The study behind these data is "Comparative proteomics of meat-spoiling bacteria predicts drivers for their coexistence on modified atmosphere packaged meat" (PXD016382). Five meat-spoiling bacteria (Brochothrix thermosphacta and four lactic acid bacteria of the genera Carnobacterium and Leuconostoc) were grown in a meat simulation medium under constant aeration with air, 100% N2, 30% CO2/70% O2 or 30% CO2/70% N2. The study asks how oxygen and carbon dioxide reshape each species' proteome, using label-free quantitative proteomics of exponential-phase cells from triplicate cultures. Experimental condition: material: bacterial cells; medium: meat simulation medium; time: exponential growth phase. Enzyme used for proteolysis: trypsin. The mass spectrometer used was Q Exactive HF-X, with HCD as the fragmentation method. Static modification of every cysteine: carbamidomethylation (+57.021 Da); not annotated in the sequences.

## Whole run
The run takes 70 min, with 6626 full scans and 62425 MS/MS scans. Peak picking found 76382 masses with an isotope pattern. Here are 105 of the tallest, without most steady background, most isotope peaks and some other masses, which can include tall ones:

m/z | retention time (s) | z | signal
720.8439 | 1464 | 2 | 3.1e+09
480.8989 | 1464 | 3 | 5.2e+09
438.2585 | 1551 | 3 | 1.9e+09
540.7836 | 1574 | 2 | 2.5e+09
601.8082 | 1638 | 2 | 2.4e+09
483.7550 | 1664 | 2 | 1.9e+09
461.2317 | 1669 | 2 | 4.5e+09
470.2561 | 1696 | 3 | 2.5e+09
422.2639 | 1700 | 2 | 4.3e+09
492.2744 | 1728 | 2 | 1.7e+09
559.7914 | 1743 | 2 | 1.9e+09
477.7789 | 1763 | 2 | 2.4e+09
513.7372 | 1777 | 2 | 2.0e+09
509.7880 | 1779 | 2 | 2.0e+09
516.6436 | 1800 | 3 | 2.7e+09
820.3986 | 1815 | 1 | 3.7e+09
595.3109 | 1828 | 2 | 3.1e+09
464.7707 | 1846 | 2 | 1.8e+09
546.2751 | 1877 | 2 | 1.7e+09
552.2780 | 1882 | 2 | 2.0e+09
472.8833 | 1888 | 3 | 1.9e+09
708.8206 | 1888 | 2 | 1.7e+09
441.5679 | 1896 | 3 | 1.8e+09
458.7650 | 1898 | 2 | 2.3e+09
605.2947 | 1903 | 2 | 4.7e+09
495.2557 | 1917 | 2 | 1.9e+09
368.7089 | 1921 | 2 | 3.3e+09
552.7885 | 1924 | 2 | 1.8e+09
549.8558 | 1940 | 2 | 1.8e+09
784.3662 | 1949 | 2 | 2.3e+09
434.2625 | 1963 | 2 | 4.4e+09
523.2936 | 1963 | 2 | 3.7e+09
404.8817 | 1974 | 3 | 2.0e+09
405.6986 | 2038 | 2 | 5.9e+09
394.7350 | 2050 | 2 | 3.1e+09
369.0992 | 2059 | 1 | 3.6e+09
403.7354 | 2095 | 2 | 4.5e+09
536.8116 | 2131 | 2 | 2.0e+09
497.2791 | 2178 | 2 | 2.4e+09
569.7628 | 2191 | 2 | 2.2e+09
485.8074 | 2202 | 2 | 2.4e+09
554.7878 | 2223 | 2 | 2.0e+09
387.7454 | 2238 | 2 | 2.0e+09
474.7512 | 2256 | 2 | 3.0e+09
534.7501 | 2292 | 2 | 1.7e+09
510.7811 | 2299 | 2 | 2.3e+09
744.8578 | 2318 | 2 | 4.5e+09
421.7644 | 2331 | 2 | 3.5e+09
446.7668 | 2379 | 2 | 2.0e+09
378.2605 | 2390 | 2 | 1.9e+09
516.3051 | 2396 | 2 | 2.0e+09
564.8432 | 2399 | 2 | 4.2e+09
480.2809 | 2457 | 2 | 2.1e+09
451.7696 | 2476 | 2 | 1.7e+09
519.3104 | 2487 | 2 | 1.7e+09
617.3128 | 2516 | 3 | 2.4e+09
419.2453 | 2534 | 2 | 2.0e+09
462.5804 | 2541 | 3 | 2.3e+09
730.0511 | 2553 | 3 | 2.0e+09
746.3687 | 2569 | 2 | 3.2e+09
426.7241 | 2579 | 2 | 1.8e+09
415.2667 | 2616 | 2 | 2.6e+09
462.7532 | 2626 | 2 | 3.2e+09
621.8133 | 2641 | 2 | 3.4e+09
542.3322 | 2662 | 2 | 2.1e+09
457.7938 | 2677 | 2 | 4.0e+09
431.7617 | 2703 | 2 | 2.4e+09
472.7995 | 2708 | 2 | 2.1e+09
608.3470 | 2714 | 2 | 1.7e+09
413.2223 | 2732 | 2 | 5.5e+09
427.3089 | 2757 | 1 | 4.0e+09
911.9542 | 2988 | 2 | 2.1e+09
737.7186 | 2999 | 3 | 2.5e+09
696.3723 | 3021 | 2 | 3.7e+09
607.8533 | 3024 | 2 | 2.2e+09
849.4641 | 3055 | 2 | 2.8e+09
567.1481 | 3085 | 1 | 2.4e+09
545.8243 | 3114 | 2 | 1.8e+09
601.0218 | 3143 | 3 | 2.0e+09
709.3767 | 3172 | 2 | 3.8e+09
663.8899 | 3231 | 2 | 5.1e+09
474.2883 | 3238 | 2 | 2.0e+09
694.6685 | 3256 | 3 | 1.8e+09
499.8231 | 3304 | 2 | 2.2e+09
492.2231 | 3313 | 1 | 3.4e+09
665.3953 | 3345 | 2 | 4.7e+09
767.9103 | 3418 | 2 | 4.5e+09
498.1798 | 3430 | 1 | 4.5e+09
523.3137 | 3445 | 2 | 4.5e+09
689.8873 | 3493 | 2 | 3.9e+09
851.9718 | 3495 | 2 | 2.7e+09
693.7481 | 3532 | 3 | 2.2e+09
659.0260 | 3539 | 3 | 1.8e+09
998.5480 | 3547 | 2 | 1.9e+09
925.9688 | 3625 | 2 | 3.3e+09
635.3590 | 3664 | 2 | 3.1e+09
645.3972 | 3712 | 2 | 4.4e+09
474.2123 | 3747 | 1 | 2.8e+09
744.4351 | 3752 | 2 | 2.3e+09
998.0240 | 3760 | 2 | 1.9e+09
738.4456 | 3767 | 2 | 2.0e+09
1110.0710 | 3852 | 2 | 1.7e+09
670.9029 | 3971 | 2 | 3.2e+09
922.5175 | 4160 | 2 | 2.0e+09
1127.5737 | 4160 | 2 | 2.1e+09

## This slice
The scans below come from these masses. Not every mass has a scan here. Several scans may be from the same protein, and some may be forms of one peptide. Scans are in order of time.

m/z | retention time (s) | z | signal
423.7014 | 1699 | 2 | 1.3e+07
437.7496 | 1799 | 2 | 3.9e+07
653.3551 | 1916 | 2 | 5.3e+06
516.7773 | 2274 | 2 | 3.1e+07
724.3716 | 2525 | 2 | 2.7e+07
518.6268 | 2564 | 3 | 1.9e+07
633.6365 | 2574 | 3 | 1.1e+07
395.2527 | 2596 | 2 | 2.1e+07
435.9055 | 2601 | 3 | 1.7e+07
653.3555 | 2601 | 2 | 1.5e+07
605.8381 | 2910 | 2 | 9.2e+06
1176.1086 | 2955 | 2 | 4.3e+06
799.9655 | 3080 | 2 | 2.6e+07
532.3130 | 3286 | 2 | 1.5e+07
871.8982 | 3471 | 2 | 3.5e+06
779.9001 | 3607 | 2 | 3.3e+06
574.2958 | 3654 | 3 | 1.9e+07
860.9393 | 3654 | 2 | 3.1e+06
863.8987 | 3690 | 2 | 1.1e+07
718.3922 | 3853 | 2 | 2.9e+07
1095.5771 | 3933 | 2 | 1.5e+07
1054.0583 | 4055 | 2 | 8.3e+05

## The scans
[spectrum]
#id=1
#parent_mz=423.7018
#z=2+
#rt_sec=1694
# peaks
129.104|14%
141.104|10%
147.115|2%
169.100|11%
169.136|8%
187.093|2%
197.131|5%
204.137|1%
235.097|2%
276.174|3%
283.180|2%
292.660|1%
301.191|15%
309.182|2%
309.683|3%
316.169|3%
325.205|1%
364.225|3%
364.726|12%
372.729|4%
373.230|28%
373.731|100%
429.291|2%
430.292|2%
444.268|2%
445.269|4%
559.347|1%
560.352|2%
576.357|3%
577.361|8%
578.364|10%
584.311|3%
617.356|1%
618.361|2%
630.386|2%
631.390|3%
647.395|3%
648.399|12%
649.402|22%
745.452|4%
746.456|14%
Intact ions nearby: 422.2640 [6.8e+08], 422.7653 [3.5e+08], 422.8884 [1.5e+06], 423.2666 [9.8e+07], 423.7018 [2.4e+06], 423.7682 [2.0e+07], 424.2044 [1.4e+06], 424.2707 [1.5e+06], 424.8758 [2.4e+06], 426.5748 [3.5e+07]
Matched peaks: -
Plausible peptides: no reliable match

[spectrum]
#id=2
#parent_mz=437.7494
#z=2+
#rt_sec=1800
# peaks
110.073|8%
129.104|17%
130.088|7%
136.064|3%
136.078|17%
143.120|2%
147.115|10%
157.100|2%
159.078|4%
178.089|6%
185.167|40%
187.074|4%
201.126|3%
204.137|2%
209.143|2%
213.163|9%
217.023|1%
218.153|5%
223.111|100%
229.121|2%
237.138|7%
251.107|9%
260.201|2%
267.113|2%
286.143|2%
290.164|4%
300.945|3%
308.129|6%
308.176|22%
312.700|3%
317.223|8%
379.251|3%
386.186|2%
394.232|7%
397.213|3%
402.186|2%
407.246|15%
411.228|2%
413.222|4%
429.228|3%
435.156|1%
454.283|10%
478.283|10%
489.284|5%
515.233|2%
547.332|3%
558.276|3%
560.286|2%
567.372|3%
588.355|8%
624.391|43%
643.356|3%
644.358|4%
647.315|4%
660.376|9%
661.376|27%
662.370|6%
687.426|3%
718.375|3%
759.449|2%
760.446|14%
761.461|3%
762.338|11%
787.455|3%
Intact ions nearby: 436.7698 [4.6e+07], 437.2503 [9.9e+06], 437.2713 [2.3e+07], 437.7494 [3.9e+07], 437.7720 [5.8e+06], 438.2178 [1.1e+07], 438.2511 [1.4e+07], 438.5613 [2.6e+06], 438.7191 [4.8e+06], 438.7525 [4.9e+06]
Matched peaks:
  147.12 y(1) +K
  218.15 y(2) +A
  317.22 y(3) +V
  454.28 y(4) +H
  567.37 y(5) +I
  624.39 y(6) +G
  312.70 y(6)²⁺
  787.46 y(7) +Y
  394.23 y(7)²⁺
  251.11 b(2) +SY
  308.13 b(3) +G
  558.28 b(5) +IH
  129.10 y(1)-H2O
  130.09 y(1)-NH3
  201.13 y(2)-NH3
  223.11 a(2)
  209.14 internal HV-CO
  237.14 internal HV
  308.18 internal GIH
  407.25 internal GIHV
  110.07 immonium H
  136.08 immonium Y
Plausible peptides:
* SYGIHVAK (confidence 99%)
Protein: DNA mismatch repair protein MutS (mutS, A0AAW9K4J7)

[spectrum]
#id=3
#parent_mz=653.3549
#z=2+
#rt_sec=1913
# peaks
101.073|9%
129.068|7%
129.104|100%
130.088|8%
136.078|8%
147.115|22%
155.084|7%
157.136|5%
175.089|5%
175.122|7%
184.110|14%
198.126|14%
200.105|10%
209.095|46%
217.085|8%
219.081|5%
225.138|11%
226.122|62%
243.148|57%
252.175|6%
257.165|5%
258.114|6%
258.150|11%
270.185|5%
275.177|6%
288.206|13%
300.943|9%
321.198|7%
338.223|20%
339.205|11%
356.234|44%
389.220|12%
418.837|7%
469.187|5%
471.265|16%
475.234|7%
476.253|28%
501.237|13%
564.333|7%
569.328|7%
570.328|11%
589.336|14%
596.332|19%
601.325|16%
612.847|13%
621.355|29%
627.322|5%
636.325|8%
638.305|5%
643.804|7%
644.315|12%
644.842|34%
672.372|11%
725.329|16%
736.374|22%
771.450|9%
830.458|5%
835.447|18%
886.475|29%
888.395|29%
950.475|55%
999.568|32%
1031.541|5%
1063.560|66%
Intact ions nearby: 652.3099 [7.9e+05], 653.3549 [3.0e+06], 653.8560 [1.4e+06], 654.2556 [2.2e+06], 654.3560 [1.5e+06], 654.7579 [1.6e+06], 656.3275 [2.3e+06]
Matched peaks:
  147.12 y(1) +K
  275.18 y(2) +Q
  389.22 y(3) +N
  476.25 y(4) +S
  589.34 y(5) +I
  736.37 y(6) +M(+15.99)
  835.45 y(7) +V
  950.48 y(8) +D
  1063.56 y(9) +L
  596.33 y(10)²⁺ +K
  243.15 b(2) +NK
  356.23 b(3) +L
  471.27 b(4) +D
  570.33 b(5) +V
  830.46 b(7) +M(+15.99)I
  1031.54 b(9) +SN
  129.10 y(1)-H2O
  130.09 y(1)-NH3
  257.17 y(2)-H2O
  258.15 y(2)-NH3
  771.45 y(7)-CH4SO
  886.48 y(8)-CH4SO
  564.33 y(10)-CH4SO²⁺
  225.14 b(2)-H2O
  226.12 b(2)-NH3
  338.22 b(3)-H2O
  339.21 b(3)-NH3
  621.36 precursor-CH4SO²⁺
  644.84 precursor-NH3²⁺
  101.07 immonium Q
Plausible peptides:
* NKLDVM(+15.99)ISNQK (confidence 99%)
Protein: DNA mismatch repair protein MutS (mutS, A0AAW9K4J7)

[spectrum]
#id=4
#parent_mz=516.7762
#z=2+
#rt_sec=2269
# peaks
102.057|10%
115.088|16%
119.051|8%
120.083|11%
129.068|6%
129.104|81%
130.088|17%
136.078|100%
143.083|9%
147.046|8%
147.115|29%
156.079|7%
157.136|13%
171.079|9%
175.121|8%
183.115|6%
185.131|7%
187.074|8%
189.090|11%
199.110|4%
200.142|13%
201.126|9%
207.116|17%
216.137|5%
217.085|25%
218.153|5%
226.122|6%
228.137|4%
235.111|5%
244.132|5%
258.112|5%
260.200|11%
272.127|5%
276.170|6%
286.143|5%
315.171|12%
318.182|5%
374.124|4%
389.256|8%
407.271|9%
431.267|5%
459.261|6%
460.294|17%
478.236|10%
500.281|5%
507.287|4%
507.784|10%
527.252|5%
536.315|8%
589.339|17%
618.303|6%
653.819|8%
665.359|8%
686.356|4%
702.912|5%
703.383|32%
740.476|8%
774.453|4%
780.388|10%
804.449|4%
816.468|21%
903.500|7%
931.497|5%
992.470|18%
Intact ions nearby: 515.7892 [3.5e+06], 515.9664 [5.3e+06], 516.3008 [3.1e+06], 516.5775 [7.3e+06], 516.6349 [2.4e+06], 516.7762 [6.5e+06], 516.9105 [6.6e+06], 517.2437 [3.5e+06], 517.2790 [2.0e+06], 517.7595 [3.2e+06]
Matched peaks:
  175.12 y(1) +R
  276.17 y(2) +T
  389.26 y(3) +L
  460.29 y(4) +A
  589.34 y(5) +E
  703.38 y(6) +N
  816.47 y(7) +L
  931.50 y(8) +D
  217.09 b(2) +TD
  686.36 y(6)-NH3
  189.09 a(2)
  102.06 immonium E
Plausible peptides:
* TDLNEALTR (confidence 99%)
Protein: DNA mismatch repair protein MutS (mutS, A0AAW9K4J7)

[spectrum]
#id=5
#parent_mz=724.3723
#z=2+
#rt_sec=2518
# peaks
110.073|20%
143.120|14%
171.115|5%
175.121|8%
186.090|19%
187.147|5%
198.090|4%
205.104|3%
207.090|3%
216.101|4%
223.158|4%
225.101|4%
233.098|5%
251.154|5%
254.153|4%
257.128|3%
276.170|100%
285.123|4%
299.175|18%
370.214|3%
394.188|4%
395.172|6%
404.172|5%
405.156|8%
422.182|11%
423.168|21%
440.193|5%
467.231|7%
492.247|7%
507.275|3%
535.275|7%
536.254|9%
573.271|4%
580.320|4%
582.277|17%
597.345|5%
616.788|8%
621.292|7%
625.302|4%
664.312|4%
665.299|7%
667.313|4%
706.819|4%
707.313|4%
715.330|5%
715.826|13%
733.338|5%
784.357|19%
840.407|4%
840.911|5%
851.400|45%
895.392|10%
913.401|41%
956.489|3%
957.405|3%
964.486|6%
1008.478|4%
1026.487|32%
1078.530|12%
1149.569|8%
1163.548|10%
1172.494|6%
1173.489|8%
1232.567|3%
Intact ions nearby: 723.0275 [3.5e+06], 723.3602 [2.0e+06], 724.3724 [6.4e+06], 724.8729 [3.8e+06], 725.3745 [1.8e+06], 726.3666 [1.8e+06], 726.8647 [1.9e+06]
Matched peaks:
  175.12 y(1) +R
  467.23 y(3) +YE
  625.30 y(5) +GT
  851.40 y(7) +PE
  964.49 y(8) +L
  1078.53 y(9) +N
  1149.57 y(10) +A
  186.09 b(2) +AN
  299.18 b(3) +L
  370.21 b(4) +A
  597.35 b(6) +NL
  580.32 b(6)-NH3
Plausible peptides:
* ANLANLPEGTYER (confidence 99%)
Protein: DNA mismatch repair protein MutS (mutS, A0AAW9K4J7)

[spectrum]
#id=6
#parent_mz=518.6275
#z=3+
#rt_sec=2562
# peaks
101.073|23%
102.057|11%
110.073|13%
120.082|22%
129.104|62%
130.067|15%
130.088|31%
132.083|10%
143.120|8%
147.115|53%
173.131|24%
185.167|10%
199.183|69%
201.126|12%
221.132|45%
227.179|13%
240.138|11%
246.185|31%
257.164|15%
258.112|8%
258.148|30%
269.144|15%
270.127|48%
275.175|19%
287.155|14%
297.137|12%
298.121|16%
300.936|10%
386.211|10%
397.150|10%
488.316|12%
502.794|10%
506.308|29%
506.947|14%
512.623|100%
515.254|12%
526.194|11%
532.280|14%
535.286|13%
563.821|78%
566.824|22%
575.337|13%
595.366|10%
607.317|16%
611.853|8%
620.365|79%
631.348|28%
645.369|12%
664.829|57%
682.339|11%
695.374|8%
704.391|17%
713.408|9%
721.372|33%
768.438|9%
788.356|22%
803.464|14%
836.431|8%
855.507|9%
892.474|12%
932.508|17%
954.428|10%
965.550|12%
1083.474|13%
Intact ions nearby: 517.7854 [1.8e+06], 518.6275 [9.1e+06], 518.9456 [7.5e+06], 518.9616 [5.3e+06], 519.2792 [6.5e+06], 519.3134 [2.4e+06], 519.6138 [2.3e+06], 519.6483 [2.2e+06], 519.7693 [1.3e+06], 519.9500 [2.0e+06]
Matched peaks:
  147.12 y(1) +K
  275.18 y(2) +Q
  532.28 y(4) +QE
  645.37 y(5) +I
  855.51 y(7) +PL
  506.31 y(8)²⁺ +R
  563.82 y(9)²⁺ +D
  620.37 y(10)²⁺ +I
  713.41 y(11)²⁺ +W
  129.10 y(1)-H2O
  130.09 y(1)-NH3
  257.16 y(2)-H2O
  258.15 y(2)-NH3
  386.21 y(3)-H2O
  515.25 y(4)-NH3
  611.85 y(10)-NH3²⁺
  297.14 b(2)-H2O
  298.12 b(2)-NH3
  682.34 b(5)-NH3
  892.47 b(7)-NH3
  502.79 b(8)-H2O²⁺
  566.82 b(9)-H2O²⁺
  631.35 b(10)-H2O²⁺
  695.37 b(11)-H2O²⁺
  101.07 a(1)
  287.16 a(2)
  512.62 precursor-H2O³⁺
  199.18 internal LI-CO
  227.18 internal LI
  258.11 internal QE
  102.06 immonium E
Plausible peptides:
* QWIDRPLIQEQK (confidence 99%)
Protein: DNA mismatch repair protein MutS (mutS, A0AAW9K4J7)

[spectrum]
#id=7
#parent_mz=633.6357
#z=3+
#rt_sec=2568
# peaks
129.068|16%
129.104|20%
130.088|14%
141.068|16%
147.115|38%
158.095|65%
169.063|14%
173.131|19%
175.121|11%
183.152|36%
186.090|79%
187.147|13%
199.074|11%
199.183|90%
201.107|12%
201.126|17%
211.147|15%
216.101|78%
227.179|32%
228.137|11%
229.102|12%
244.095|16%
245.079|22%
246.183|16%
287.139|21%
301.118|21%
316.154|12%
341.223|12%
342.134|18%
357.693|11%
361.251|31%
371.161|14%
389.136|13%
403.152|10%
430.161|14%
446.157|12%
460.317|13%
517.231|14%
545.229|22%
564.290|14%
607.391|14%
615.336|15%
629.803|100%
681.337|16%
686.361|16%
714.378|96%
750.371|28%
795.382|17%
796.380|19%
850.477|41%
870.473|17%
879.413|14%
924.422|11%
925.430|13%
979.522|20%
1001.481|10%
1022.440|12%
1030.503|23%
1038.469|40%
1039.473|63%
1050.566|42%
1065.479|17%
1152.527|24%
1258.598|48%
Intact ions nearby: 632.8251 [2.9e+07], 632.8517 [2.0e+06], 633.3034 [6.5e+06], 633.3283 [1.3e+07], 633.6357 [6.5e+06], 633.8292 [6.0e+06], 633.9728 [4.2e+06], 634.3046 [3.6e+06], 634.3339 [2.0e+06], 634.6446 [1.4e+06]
Matched peaks:
  175.12 y(1) +R
  714.38 y(6)
  357.69 y(6)²⁺
  870.47 y(8) +GV
  1030.50 y(9) +C
  1258.60 y(11) +PM
  629.80 y(11)²⁺
  186.09 b(2) +NA
  301.12 b(3) +D
  430.16 b(4) +E
  169.06 b(2)-NH3
  158.10 a(2)
  342.13 internal DEP
  389.14 internal PMC
  446.16 internal PMCG
  545.23 internal PMCGV
Plausible peptides:
* NADEPIPMCGVPYHAAR as its M+1 isotope (confidence 99%)
Protein: DNA mismatch repair protein MutS (mutS, A0AAW9K4J7)

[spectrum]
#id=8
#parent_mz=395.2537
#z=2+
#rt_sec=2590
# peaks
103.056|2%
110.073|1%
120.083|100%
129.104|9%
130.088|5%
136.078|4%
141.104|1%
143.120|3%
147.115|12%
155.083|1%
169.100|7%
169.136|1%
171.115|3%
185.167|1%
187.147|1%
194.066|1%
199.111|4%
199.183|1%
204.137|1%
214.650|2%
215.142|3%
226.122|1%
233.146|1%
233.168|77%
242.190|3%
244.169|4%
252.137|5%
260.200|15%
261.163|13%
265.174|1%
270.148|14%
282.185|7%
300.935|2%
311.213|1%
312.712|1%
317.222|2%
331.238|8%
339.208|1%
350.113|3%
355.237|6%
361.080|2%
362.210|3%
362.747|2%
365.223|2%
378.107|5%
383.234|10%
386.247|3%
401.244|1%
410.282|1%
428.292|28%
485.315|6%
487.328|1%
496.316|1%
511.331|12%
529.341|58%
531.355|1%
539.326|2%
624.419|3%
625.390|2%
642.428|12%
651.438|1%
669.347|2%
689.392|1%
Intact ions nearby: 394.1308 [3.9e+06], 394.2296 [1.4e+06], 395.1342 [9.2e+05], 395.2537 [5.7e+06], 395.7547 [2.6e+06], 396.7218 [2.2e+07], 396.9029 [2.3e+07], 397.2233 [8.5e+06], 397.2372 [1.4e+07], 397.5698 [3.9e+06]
Matched peaks:
  147.12 y(1) +K
  260.20 y(2) +L
  331.24 y(3) +A
  428.29 y(4) +P
  214.65 y(4)²⁺
  529.34 y(5) +T
  265.17 y(5)²⁺
  642.43 y(6) +I
  261.16 b(2) +FI
  362.21 b(3) +T
  129.10 y(1)-H2O
  130.09 y(1)-NH3
  242.19 y(2)-H2O
  410.28 y(4)-H2O
  511.33 y(5)-H2O
  624.42 y(6)-H2O
  312.71 y(6)-H2O²⁺
  233.17 a(2)
  386.25 precursor-H2O²⁺
  141.10 internal PA-CO
  169.10 internal PA
  171.12 internal TP-CO
  187.15 internal IT-CO
  199.11 internal TP
  215.14 internal IT
  252.14 internal TPA-H2O
  270.15 internal TPA
  282.19 internal PAL
  383.23 internal ITPA
  120.08 immonium F
Plausible peptides:
* FITPALK (confidence 99%)
Protein: DNA mismatch repair protein MutS (mutS, A0AAW9K4J7)

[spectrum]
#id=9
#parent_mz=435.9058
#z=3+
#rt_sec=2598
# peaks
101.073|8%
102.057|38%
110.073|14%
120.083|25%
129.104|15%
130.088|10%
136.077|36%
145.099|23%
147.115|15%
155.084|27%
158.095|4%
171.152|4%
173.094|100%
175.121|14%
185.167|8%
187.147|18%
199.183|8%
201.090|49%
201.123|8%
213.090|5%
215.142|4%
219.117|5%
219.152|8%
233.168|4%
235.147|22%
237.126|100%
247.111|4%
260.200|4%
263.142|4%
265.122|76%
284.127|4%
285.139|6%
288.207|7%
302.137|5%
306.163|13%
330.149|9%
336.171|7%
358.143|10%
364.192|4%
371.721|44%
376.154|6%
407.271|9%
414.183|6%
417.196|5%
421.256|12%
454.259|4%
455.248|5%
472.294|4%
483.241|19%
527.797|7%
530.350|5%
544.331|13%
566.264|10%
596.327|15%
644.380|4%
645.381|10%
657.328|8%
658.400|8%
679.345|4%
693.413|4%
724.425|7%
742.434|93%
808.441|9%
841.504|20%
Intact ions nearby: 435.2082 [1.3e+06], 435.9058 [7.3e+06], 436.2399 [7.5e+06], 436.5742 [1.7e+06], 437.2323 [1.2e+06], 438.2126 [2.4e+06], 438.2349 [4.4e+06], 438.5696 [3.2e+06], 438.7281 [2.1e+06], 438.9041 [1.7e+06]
Matched peaks:
  147.12 y(1) +K
  260.20 y(2) +L
  407.27 y(3) +F
  544.33 y(4) +H
  645.38 y(5) +T
  742.43 y(6) +P
  371.72 y(6)²⁺
  841.50 y(7) +V
  421.26 y(7)²⁺
  201.09 b(2) +AE
  302.14 b(3) +T
  129.10 y(1)-H2O
  130.09 y(1)-NH3
  724.43 y(6)-H2O
  284.13 b(3)-H2O
  173.09 a(2)
  235.15 internal YV-CO
  237.13 internal TY-CO
  247.11 internal TY-H2O
  263.14 internal YV
  265.12 internal TY
  285.14 internal HF
  336.17 internal PTH
  364.19 internal TYV
  483.24 internal PTHF
  596.33 internal PTHFL
  102.06 immonium E
  110.07 immonium H
  120.08 immonium F
  136.08 immonium Y
Plausible peptides:
* AETYVPTHFLK (confidence 99%)
Protein: DNA mismatch repair protein MutS (mutS, A0AAW9K4J7)

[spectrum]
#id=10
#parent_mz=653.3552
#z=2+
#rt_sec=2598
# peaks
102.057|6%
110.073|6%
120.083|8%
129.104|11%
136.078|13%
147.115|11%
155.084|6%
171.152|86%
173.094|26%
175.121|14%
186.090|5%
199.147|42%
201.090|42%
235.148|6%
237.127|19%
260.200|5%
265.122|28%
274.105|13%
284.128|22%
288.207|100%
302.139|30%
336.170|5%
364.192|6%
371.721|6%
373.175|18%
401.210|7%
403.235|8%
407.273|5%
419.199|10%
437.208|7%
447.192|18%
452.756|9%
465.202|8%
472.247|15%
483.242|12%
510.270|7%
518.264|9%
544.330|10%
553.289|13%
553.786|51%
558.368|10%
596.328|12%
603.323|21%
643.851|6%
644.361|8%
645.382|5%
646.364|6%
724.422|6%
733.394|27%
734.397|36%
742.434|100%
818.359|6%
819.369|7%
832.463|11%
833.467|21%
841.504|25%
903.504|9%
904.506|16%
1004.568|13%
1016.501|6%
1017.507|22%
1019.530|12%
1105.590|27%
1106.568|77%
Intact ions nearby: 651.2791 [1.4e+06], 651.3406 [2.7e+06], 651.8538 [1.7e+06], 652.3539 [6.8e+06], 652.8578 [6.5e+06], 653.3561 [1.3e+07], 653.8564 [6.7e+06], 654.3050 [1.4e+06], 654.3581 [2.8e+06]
Same neutral mass as scan 9, in a different charge state and at about the same time. Shared peaks include scan 9's y(1), y(2), y(3), y(4), y(5), y(6), y(6)²⁺ and y(7).
Matched peaks:
  147.12 y(1) +K
  260.20 y(2) +L
  407.27 y(3) +F
  544.33 y(4) +H
  645.38 y(5) +T
  742.43 y(6) +P
  371.72 y(6)²⁺
  841.50 y(7) +V
  1004.57 y(8) +Y
  201.09 b(2) +AE
  302.14 b(3) +T
  465.20 b(4) +Y
  129.10 y(1)-H2O
  724.42 y(6)-H2O
  284.13 b(3)-H2O
  447.19 b(4)-H2O
  173.09 a(2)
  437.21 a(4)
  336.17 internal PTH
  364.19 internal TYV
  483.24 internal PTHF
  596.33 internal PTHFL
  102.06 immonium E
  110.07 immonium H
  120.08 immonium F
  136.08 immonium Y
Plausible peptides:
* AETYVPTHFLK (confidence 99%)
Protein: DNA mismatch repair protein MutS (mutS, A0AAW9K4J7)

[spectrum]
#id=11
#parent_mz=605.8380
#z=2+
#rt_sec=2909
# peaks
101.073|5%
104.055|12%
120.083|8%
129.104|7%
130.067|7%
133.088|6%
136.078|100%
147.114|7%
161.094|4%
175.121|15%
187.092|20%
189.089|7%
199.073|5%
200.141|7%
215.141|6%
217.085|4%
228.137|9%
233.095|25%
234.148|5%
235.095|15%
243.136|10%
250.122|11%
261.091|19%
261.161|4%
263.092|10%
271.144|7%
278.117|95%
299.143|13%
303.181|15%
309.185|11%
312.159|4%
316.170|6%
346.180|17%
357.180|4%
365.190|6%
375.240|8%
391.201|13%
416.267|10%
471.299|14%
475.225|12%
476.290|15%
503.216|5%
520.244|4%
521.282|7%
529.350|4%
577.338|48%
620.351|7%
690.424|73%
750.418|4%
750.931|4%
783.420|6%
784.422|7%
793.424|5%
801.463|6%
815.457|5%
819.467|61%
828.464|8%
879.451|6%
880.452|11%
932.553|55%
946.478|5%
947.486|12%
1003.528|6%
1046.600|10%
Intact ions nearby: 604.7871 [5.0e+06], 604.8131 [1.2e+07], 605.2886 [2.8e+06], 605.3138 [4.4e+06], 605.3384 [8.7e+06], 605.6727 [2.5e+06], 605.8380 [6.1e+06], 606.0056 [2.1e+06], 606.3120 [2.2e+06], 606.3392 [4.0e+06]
Matched peaks:
  175.12 y(1) +R
  375.24 y(3) +SI
  476.29 y(4) +T
  577.34 y(5) +T
  690.42 y(6) +L
  819.47 y(7) +E
  932.55 y(8) +L
  1046.60 y(9) +N
  278.12 b(2) +YN
  391.20 b(3) +L
  520.24 b(4) +E
  801.46 y(7)-H2O
  261.09 b(2)-NH3
  503.22 b(4)-NH3
  250.12 a(2)
  161.09 internal TS-CO
  189.09 internal TS
  200.14 internal NL-CO
  215.14 internal LT
  228.14 internal NL
  243.14 internal LE
  357.18 internal NLE
  136.08 immonium Y
Plausible peptides:
* YNLELTTSIR as its M+1 isotope (confidence 99%)
Protein: DNA mismatch repair protein MutS (mutS, A0AAW9K4J7)

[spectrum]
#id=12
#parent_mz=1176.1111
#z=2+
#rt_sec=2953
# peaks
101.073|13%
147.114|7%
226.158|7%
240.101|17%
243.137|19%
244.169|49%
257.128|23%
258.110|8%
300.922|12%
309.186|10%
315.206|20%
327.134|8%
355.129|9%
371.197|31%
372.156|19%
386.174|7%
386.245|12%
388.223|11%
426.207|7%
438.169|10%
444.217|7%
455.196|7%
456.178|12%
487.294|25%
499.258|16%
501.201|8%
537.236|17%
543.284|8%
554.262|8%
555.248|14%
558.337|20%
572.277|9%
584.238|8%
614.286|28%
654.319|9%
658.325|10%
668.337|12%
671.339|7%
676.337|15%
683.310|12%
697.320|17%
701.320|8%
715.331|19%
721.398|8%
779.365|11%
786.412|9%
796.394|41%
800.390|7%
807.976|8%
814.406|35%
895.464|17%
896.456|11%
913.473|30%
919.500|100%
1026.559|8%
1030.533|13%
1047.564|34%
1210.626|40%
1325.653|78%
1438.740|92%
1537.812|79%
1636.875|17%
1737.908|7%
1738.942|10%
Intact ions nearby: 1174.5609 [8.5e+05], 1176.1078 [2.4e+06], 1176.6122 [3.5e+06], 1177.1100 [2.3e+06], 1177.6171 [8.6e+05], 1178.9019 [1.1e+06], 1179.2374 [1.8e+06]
Matched peaks:
  147.11 y(1) +K
  244.17 y(2) +P
  315.21 y(3) +A
  386.25 y(4) +A
  487.29 y(5) +T
  558.34 y(6) +A
  721.40 y(7) +Y
  919.50 y(9) +PT
  1047.56 y(10) +Q
  1210.63 y(11) +Y
  1325.65 y(12) +D
  1438.74 y(13) +L
  1537.81 y(14) +V
  1636.88 y(15) +V
  243.14 b(2) +LE
  371.20 b(3) +Q
  499.26 b(4) +Q
  614.29 b(5) +D
  715.33 b(6) +T
  814.41 b(7) +V
  913.47 b(8) +V
  1026.56 b(9) +L
  226.16 y(2)-H2O
  1030.53 y(10)-NH3
  654.32 y(12)-H2O²⁺
  697.32 b(6)-H2O
  796.39 b(7)-H2O
  895.46 b(8)-H2O
  786.41 a(7)
  240.10 internal EQ-H2O
  257.13 internal QQ
  258.11 internal EQ
  372.16 internal QQD
  386.17 internal EQQ
  444.22 internal QDTV
  501.20 internal EQQD
  101.07 immonium Q
Plausible peptides:
* LEQQDTVVLDYQPTYATAAPK (confidence 99%)
Protein: DNA mismatch repair protein MutS (mutS, A0AAW9K4J7)

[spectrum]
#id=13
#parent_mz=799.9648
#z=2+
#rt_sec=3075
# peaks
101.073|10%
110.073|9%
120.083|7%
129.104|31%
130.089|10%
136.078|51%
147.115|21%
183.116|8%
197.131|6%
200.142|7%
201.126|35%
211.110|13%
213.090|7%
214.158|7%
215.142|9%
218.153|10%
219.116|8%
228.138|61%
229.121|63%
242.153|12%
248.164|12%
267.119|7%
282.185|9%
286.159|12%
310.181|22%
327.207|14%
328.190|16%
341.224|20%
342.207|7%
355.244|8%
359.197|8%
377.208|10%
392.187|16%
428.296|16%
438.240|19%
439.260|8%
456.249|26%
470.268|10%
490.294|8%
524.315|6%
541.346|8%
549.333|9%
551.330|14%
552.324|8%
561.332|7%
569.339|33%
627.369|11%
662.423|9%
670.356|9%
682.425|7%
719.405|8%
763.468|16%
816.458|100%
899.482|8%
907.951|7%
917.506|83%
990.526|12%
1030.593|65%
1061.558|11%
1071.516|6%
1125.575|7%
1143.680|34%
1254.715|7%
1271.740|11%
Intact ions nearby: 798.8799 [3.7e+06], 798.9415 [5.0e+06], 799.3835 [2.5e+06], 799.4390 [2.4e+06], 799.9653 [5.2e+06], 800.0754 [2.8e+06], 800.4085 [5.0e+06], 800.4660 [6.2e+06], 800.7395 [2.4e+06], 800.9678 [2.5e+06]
Matched peaks:
  147.12 y(1) +K
  248.16 y(2) +T
  377.21 y(3) +E
  490.29 y(4) +I
  561.33 y(5) +A
  719.41 y(7) +GT
  816.46 y(8) +P
  917.51 y(9) +T
  1030.59 y(10) +I
  1143.68 y(11) +L
  1271.74 y(12) +Q
  229.12 b(2) +EV
  328.19 b(3) +V
  456.25 b(4) +Q
  569.34 b(5) +L
  682.43 b(6) +I
  129.10 y(1)-H2O
  130.09 y(1)-NH3
  359.20 y(3)-H2O
  1254.72 y(12)-NH3
  627.37 y(12)-H2O²⁺
  211.11 b(2)-H2O
  310.18 b(3)-H2O
  438.24 b(4)-H2O
  551.33 b(5)-H2O
  201.13 a(2)
  541.35 a(5)
  197.13 internal IT-H2O
  200.14 internal VQ-CO
  214.16 internal QL-CO
  215.14 internal IT
  228.14 internal VQ
  242.15 internal QL
  327.21 internal VVQ
  341.22 internal VQL
  101.07 immonium Q
Plausible peptides:
* EVVQLITPGTAIETK (confidence 99%)
Protein: DNA mismatch repair protein MutS (mutS, A0AAW9K4J7)

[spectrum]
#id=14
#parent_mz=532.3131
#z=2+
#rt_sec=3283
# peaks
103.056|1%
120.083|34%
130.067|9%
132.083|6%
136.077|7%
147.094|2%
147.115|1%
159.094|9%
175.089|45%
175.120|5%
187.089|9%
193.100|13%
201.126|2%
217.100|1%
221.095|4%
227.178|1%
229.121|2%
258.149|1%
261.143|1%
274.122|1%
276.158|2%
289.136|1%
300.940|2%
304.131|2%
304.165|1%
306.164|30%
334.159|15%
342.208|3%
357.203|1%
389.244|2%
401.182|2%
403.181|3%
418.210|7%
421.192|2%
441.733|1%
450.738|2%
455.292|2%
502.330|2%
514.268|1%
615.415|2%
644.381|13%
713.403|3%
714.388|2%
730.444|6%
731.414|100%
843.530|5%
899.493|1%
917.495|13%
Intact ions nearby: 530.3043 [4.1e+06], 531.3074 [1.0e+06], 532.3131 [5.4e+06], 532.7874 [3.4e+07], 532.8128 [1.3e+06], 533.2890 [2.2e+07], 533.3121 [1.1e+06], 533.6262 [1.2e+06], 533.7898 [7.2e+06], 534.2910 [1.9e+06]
Matched peaks:
  147.12 y(1) +K
  276.16 y(2) +E
  389.24 y(3) +I
  502.33 y(4) +L
  615.42 y(5) +I
  730.44 y(6) +D
  843.53 y(7) +I
  221.10 b(2) +GY
  258.15 y(2)-H2O
  899.49 b(8)-H2O
  193.10 a(2)
  136.08 immonium Y
Plausible peptides:
* GYIDILIEK (confidence 99%)
Protein: DNA mismatch repair protein MutS (mutS, A0AAW9K4J7)
Likely co-fragmented peptide: FWSLLNER (2+, m/z 532.79): y(1) 175.12, y(2) 304.17, b(2) 334.16, y(3) 418.21, b(3) 421.19, y(5) 644.38, y(6) 731.41, y(7) 917.50

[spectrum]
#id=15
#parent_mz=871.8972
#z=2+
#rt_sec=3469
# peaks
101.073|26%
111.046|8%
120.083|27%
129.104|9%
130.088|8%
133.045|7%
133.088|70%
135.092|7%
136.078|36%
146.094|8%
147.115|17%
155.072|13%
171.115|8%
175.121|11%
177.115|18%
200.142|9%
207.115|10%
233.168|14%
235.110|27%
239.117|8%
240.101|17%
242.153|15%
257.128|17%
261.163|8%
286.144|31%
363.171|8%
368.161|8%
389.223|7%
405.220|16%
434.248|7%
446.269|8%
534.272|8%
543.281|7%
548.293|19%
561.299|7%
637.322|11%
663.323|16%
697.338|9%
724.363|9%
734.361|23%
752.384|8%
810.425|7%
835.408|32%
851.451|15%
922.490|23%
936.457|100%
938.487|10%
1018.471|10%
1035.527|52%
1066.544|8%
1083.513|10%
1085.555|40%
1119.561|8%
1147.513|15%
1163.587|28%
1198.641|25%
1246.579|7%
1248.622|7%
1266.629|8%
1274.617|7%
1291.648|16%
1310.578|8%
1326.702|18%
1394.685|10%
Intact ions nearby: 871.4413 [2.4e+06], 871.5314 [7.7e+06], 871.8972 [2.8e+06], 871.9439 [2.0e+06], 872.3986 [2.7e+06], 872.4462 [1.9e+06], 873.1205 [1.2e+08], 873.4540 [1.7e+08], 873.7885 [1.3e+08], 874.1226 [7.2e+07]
Matched peaks:
  147.12 y(1) +K
  446.27 y(4) +DAI
  561.30 y(5) +D
  724.36 y(6) +Y
  1018.47 y(8) +M(+15.99)F
  1147.51 y(9) +E
  1310.58 y(10) +Y
  171.12 b(2) +LG
  286.14 b(3) +D
  129.10 y(1)-H2O
  130.09 y(1)-NH3
  543.28 y(5)-H2O
  1083.51 y(9)-CH4SO
  1246.58 y(10)-CH4SO
  120.08 immonium F
  136.08 immonium Y
Plausible peptides:
* LGDFYEM(+15.99)FYDDAIK (confidence 99%)
Protein: DNA mismatch repair protein MutS (mutS, A0AAW9K4J7)
Likely co-fragmented peptide: YAIGAFNTNNLEWTK (2+, m/z 871.43): b(2) 235.11, b(4) 405.22, y(3) 434.25, y(9) 1119.56, y(10) 1266.63, y(12) 1394.69

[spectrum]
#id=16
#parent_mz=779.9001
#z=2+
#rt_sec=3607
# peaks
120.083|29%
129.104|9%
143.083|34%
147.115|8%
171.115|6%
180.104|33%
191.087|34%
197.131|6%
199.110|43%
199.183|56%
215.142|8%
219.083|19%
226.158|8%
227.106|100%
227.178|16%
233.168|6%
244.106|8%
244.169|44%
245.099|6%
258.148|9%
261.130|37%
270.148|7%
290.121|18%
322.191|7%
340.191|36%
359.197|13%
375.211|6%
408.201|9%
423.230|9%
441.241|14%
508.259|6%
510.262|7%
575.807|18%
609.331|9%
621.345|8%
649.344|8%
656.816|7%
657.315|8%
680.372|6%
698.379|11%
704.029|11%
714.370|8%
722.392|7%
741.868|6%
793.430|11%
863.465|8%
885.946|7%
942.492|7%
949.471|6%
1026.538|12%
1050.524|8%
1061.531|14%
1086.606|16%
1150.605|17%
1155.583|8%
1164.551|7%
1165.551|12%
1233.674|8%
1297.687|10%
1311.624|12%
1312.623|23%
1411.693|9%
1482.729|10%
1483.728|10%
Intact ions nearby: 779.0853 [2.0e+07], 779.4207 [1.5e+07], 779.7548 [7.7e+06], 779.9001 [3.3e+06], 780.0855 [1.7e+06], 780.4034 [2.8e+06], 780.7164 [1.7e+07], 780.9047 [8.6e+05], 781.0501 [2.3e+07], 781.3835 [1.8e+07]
Matched peaks:
  621.35 y(5)
  863.47 y(7) +EL
  1026.54 y(8) +Y
  1155.58 y(9) +E
  219.08 b(2) +SM
  290.12 b(3) +A
  191.09 a(2)
  120.08 immonium F
Plausible peptides:
* SMALEYELFAEVR as its M+1 isotope (confidence 80%)
Protein: DNA mismatch repair protein MutS (mutS, A0AAW9K4J7), if the peptide is right

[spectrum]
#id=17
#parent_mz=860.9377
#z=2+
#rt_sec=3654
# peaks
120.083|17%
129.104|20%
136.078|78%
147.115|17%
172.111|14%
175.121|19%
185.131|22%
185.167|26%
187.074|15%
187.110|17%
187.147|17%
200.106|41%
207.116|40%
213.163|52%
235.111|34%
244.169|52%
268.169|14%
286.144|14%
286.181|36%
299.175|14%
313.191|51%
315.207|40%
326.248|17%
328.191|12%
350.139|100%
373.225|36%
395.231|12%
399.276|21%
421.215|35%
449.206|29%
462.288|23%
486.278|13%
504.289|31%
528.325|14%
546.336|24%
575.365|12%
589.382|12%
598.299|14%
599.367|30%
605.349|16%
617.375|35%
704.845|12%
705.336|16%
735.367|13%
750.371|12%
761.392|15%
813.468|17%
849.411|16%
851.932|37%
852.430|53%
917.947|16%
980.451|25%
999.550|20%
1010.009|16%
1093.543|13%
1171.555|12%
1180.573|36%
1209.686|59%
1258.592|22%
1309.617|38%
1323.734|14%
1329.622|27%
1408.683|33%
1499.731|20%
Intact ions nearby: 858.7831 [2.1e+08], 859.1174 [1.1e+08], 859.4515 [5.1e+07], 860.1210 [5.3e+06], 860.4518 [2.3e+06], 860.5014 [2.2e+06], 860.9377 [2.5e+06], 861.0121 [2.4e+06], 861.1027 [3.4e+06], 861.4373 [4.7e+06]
Matched peaks:
  175.12 y(1) +R
  735.37 y(5)
  849.41 y(6) +N
  980.45 y(7) +M
  1093.54 y(8) +L
  1180.57 y(9) +S
  1309.62 y(10) +E
  1408.68 y(11) +V
  704.85 y(11)²⁺
  761.39 y(12)²⁺ +I
  200.11 b(2) +QA
  313.19 b(3) +I
  395.23 b(4)-NH3
  172.11 a(2)
  851.93 precursor-H2O²⁺
  852.43 precursor-NH3²⁺
  120.08 immonium F
Plausible peptides:
* QAIVESLMNHFFER (confidence 99%)
Protein: DNA mismatch repair protein MutS (mutS, A0AAW9K4J7)
Likely co-fragmented peptide: VIIANPLWNLNVPTR (2+, m/z 860.51): b(2) 213.16, b(3) 326.25, y(3) 373.23, y(7) 813.47, y(8) 999.55, y(10) 1209.69, y(11) 1323.73

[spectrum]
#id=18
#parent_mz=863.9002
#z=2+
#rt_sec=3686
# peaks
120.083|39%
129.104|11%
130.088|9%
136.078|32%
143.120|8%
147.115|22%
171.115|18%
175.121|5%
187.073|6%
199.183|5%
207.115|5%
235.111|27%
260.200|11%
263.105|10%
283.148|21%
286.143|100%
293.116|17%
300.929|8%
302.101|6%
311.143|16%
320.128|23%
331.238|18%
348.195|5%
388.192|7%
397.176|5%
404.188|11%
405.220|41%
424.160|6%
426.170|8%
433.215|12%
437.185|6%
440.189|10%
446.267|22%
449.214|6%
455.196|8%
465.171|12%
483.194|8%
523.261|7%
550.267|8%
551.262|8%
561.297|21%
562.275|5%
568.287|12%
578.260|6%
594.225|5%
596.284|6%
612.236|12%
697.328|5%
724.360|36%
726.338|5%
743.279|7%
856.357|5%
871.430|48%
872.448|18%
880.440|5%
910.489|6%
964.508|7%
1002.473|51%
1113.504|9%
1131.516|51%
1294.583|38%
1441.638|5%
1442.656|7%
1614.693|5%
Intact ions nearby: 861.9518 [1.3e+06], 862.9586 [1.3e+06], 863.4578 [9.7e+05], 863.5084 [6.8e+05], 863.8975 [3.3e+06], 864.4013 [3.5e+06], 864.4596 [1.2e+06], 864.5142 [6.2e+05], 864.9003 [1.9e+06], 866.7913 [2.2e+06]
Against scan 15, this peptide measures about 15.99 Da lighter. Recurring here: scan 15's b(2), b(3), y(1), y(4), y(5) and y(6). Shifted by that mass: that scan's y(8) to 1002.47, y(9) to 1131.52, y(10) to 1294.58.
Matched peaks:
  147.12 y(1) +K
  260.20 y(2) +I
  331.24 y(3) +A
  446.27 y(4) +D
  561.30 y(5) +D
  724.36 y(6) +Y
  871.43 y(7) +F
  1002.47 y(8) +M
  1131.52 y(9) +E
  1294.58 y(10) +Y
  171.12 b(2) +LG
  286.14 b(3) +D
  433.22 b(4) +F
  596.28 b(5) +Y
  129.10 y(1)-H2O
  130.09 y(1)-NH3
  1113.50 y(9)-H2O
  143.12 a(2)
  405.22 a(4)
  568.29 a(5)
  187.07 internal DA
  235.11 internal DF-CO
  263.11 internal DF
  283.15 internal FY-CO
  293.12 internal YE
  302.10 internal DDA
  311.14 internal FY
  320.13 internal GDF
  424.16 internal YEM
  426.17 internal DFY
  440.19 internal FYE
  465.17 internal YDDA
  483.19 internal GDFY
  120.08 immonium F
  136.08 immonium Y
Plausible peptides:
* LGDFYEMFYDDAIK (confidence 99%)
Protein: DNA mismatch repair protein MutS (mutS, A0AAW9K4J7)

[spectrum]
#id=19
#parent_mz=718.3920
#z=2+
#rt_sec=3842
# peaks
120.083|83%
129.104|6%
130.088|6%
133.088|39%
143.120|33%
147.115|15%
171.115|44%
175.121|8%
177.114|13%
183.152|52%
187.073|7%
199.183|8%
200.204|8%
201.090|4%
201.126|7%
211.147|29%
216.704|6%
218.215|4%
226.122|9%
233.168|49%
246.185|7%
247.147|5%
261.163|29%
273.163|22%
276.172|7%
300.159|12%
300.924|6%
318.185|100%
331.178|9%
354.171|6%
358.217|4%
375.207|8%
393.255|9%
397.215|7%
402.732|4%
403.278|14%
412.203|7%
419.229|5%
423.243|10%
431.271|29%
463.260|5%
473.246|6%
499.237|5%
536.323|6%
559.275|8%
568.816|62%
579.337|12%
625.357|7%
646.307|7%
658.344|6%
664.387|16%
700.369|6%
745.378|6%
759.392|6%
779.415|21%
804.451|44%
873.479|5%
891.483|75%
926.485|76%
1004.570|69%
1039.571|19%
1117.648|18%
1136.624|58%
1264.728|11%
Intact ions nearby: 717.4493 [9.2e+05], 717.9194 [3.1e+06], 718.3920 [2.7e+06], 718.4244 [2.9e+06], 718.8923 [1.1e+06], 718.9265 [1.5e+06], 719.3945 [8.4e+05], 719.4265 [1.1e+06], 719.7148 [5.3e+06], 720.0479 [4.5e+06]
Matched peaks:
  175.12 y(1) +R
  276.17 y(2) +T
  423.24 y(3) +F
  536.32 y(4) +I
  664.39 y(5) +Q
  779.42 y(6) +D
  926.49 y(7) +F
  1039.57 y(8) +I
  1136.62 y(9) +P
  568.82 y(9)²⁺
  625.36 y(10)²⁺ +L
  187.07 b(2) +AD
  300.16 b(3) +L
  397.22 b(4) +P
  358.22 internal PIF
  473.25 internal PIFD
  120.08 immonium F
Plausible peptides:
* ADLPIFDQIFTR (confidence 99%)
Protein: DNA mismatch repair protein MutS (mutS, A0AAW9K4J7)
Likely co-fragmented peptide: AVFIISPQWFVK (2+, m/z 717.92): y(1) 147.12, b(2) 171.12, y(2) 246.19, b(3) 318.19, y(3) 393.26, b(4) 431.27, y(4) 579.34, y(6) 804.45, y(7) 891.48, y(8) 1004.57, y(9) 1117.65, y(10) 1264.73

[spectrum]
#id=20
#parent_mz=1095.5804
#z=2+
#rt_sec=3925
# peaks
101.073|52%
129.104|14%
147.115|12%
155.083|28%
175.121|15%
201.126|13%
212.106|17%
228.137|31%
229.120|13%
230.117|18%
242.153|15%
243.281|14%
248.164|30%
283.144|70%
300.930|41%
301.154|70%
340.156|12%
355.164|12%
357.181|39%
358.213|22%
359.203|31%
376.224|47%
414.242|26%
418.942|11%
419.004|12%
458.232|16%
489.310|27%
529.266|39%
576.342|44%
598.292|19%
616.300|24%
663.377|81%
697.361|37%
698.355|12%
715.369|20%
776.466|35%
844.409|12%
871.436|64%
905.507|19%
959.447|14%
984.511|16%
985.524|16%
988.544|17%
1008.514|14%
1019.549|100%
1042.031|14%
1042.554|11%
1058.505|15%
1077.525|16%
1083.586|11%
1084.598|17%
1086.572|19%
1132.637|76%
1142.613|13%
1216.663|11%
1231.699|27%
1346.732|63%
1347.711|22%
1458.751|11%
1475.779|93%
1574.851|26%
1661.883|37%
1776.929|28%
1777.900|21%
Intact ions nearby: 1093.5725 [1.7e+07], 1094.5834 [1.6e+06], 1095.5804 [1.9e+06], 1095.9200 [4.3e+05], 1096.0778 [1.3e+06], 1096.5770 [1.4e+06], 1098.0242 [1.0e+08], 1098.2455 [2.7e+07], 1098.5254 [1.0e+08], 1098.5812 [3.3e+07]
Matched peaks:
  147.12 y(1) +K
  248.16 y(2) +T
  376.22 y(3) +Q
  489.31 y(4) +I
  576.34 y(5) +S
  663.38 y(6) +S
  776.47 y(7) +L
  905.51 y(8) +E
  1019.55 y(9) +N
  1132.64 y(10) +I
  1231.70 y(11) +V
  1346.73 y(12) +D
  1475.78 y(13) +E
  1574.85 y(14) +V
  1661.88 y(15) +S
  1776.93 y(16) +D
  301.15 b(3) +ATQ
  414.24 b(4) +L
  529.27 b(5) +D
  616.30 b(6) +S
  715.37 b(7) +V
  844.41 b(8) +E
  959.45 b(9) +D
  1058.51 b(10) +V
  129.10 y(1)-H2O
  358.21 y(3)-H2O
  1458.75 y(13)-NH3
  155.08 b(2)-H2O
  283.14 b(3)-H2O
  598.29 b(6)-H2O
  697.36 b(7)-H2O
  1086.57 precursor-H2O²⁺
  201.13 internal LS
  212.11 internal TQ-H2O
  228.14 internal IN
  229.12 internal LD
  230.12 internal TQ
  242.15 internal QL
  357.18 internal QLD
  458.23 internal TQLD
  101.07 immonium Q
Plausible peptides:
* ATQLDSVEDVINELSSIQTK (confidence 99%)
Protein: DNA mismatch repair protein MutS (mutS, A0AAW9K4J7)

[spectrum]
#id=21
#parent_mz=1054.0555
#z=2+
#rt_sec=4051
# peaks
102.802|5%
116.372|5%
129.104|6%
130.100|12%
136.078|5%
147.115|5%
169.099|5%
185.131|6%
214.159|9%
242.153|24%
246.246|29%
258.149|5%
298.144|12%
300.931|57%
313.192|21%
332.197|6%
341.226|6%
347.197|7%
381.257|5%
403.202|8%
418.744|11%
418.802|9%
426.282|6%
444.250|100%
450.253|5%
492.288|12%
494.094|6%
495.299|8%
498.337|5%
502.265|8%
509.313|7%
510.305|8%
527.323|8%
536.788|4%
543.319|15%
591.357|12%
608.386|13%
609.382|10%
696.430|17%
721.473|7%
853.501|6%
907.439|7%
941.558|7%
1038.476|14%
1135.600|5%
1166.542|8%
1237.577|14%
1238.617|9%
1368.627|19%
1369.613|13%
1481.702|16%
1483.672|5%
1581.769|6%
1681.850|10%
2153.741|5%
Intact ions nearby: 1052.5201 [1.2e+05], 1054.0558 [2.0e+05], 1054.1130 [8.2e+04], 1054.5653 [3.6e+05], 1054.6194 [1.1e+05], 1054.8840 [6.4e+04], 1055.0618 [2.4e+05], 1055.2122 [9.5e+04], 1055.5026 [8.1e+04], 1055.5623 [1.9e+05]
Matched peaks:
  147.12 y(1) +K
  347.20 y(3) +AE
  444.25 y(4) +P
  543.32 y(5) +V
  907.44 y(8) +GCF
  1038.48 y(9) +M
  1166.54 y(10) +Q
  1237.58 y(11) +A
  1368.63 y(12) +M
  1481.70 y(13) +I
  1681.85 y(15) +TV
  242.15 b(2) +QL
  313.19 b(3) +A
  426.28 b(4) +L
  527.32 b(5) +T
  941.56 b(9)
  129.10 y(1)-H2O
  258.15 y(2)-H2O
  509.31 b(5)-H2O
  510.31 b(5)-NH3
  608.39 b(6)-H2O
  721.47 b(7)-H2O
  853.50 b(8)-NH3
  214.16 a(2)
  169.10 internal PA
  185.13 internal LA
  298.14 internal PAE
Plausible peptides:
* QLALTVIMAQMGCFVPAEK (confidence 99%)
Protein: DNA mismatch repair protein MutS (mutS, A0AAW9K4J7)

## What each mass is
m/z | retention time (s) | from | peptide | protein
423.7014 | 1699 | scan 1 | unknown | -
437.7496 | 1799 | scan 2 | SYGIHVAK | mutS
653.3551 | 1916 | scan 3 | NKLDVM(+15.99)ISNQK | mutS
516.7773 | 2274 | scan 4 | TDLNEALTR | mutS
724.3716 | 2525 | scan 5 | ANLANLPEGTYER | mutS
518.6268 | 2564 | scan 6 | QWIDRPLIQEQK | mutS
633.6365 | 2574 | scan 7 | NADEPIPMCGVPYHAAR as its M+1 isotope | mutS
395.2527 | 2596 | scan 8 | FITPALK | mutS
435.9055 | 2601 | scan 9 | AETYVPTHFLK | mutS
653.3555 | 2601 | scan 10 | AETYVPTHFLK | mutS
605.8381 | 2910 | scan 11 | YNLELTTSIR as its M+1 isotope | mutS
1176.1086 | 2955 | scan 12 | LEQQDTVVLDYQPTYATAAPK | mutS
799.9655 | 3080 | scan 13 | EVVQLITPGTAIETK | mutS
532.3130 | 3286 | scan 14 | GYIDILIEK | mutS
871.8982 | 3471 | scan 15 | LGDFYEM(+15.99)FYDDAIK | mutS
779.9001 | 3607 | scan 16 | SMALEYELFAEVR as its M+1 isotope (uncertain) | mutS, if the peptide is right
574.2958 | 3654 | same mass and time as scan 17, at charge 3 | QAIVESLMNHFFER | mutS
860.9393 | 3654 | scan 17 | QAIVESLMNHFFER | mutS
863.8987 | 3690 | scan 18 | LGDFYEMFYDDAIK | mutS
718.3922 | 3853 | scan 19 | ADLPIFDQIFTR | mutS
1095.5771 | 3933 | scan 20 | ATQLDSVEDVINELSSIQTK | mutS
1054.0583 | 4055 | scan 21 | QLALTVIMAQMGCFVPAEK | mutS

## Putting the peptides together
- Scans 2, 3, 4, 5, 6, 7, 8, 9, 10, 11, 12, 13, 14, 15, 17, 18, 19, 20 and 21: 17 peptides of DNA mismatch repair protein MutS (mutS, A0AAW9K4J7). These scans cover residues 30-43, 58-83, 106-120, 155-174, 192-202, 247-257, 264-273, 299-310, 315-337, 473-485, 495-501, 622-652, 766-773 and 792-812 of its 873 residues. Scan 16 may belong here too.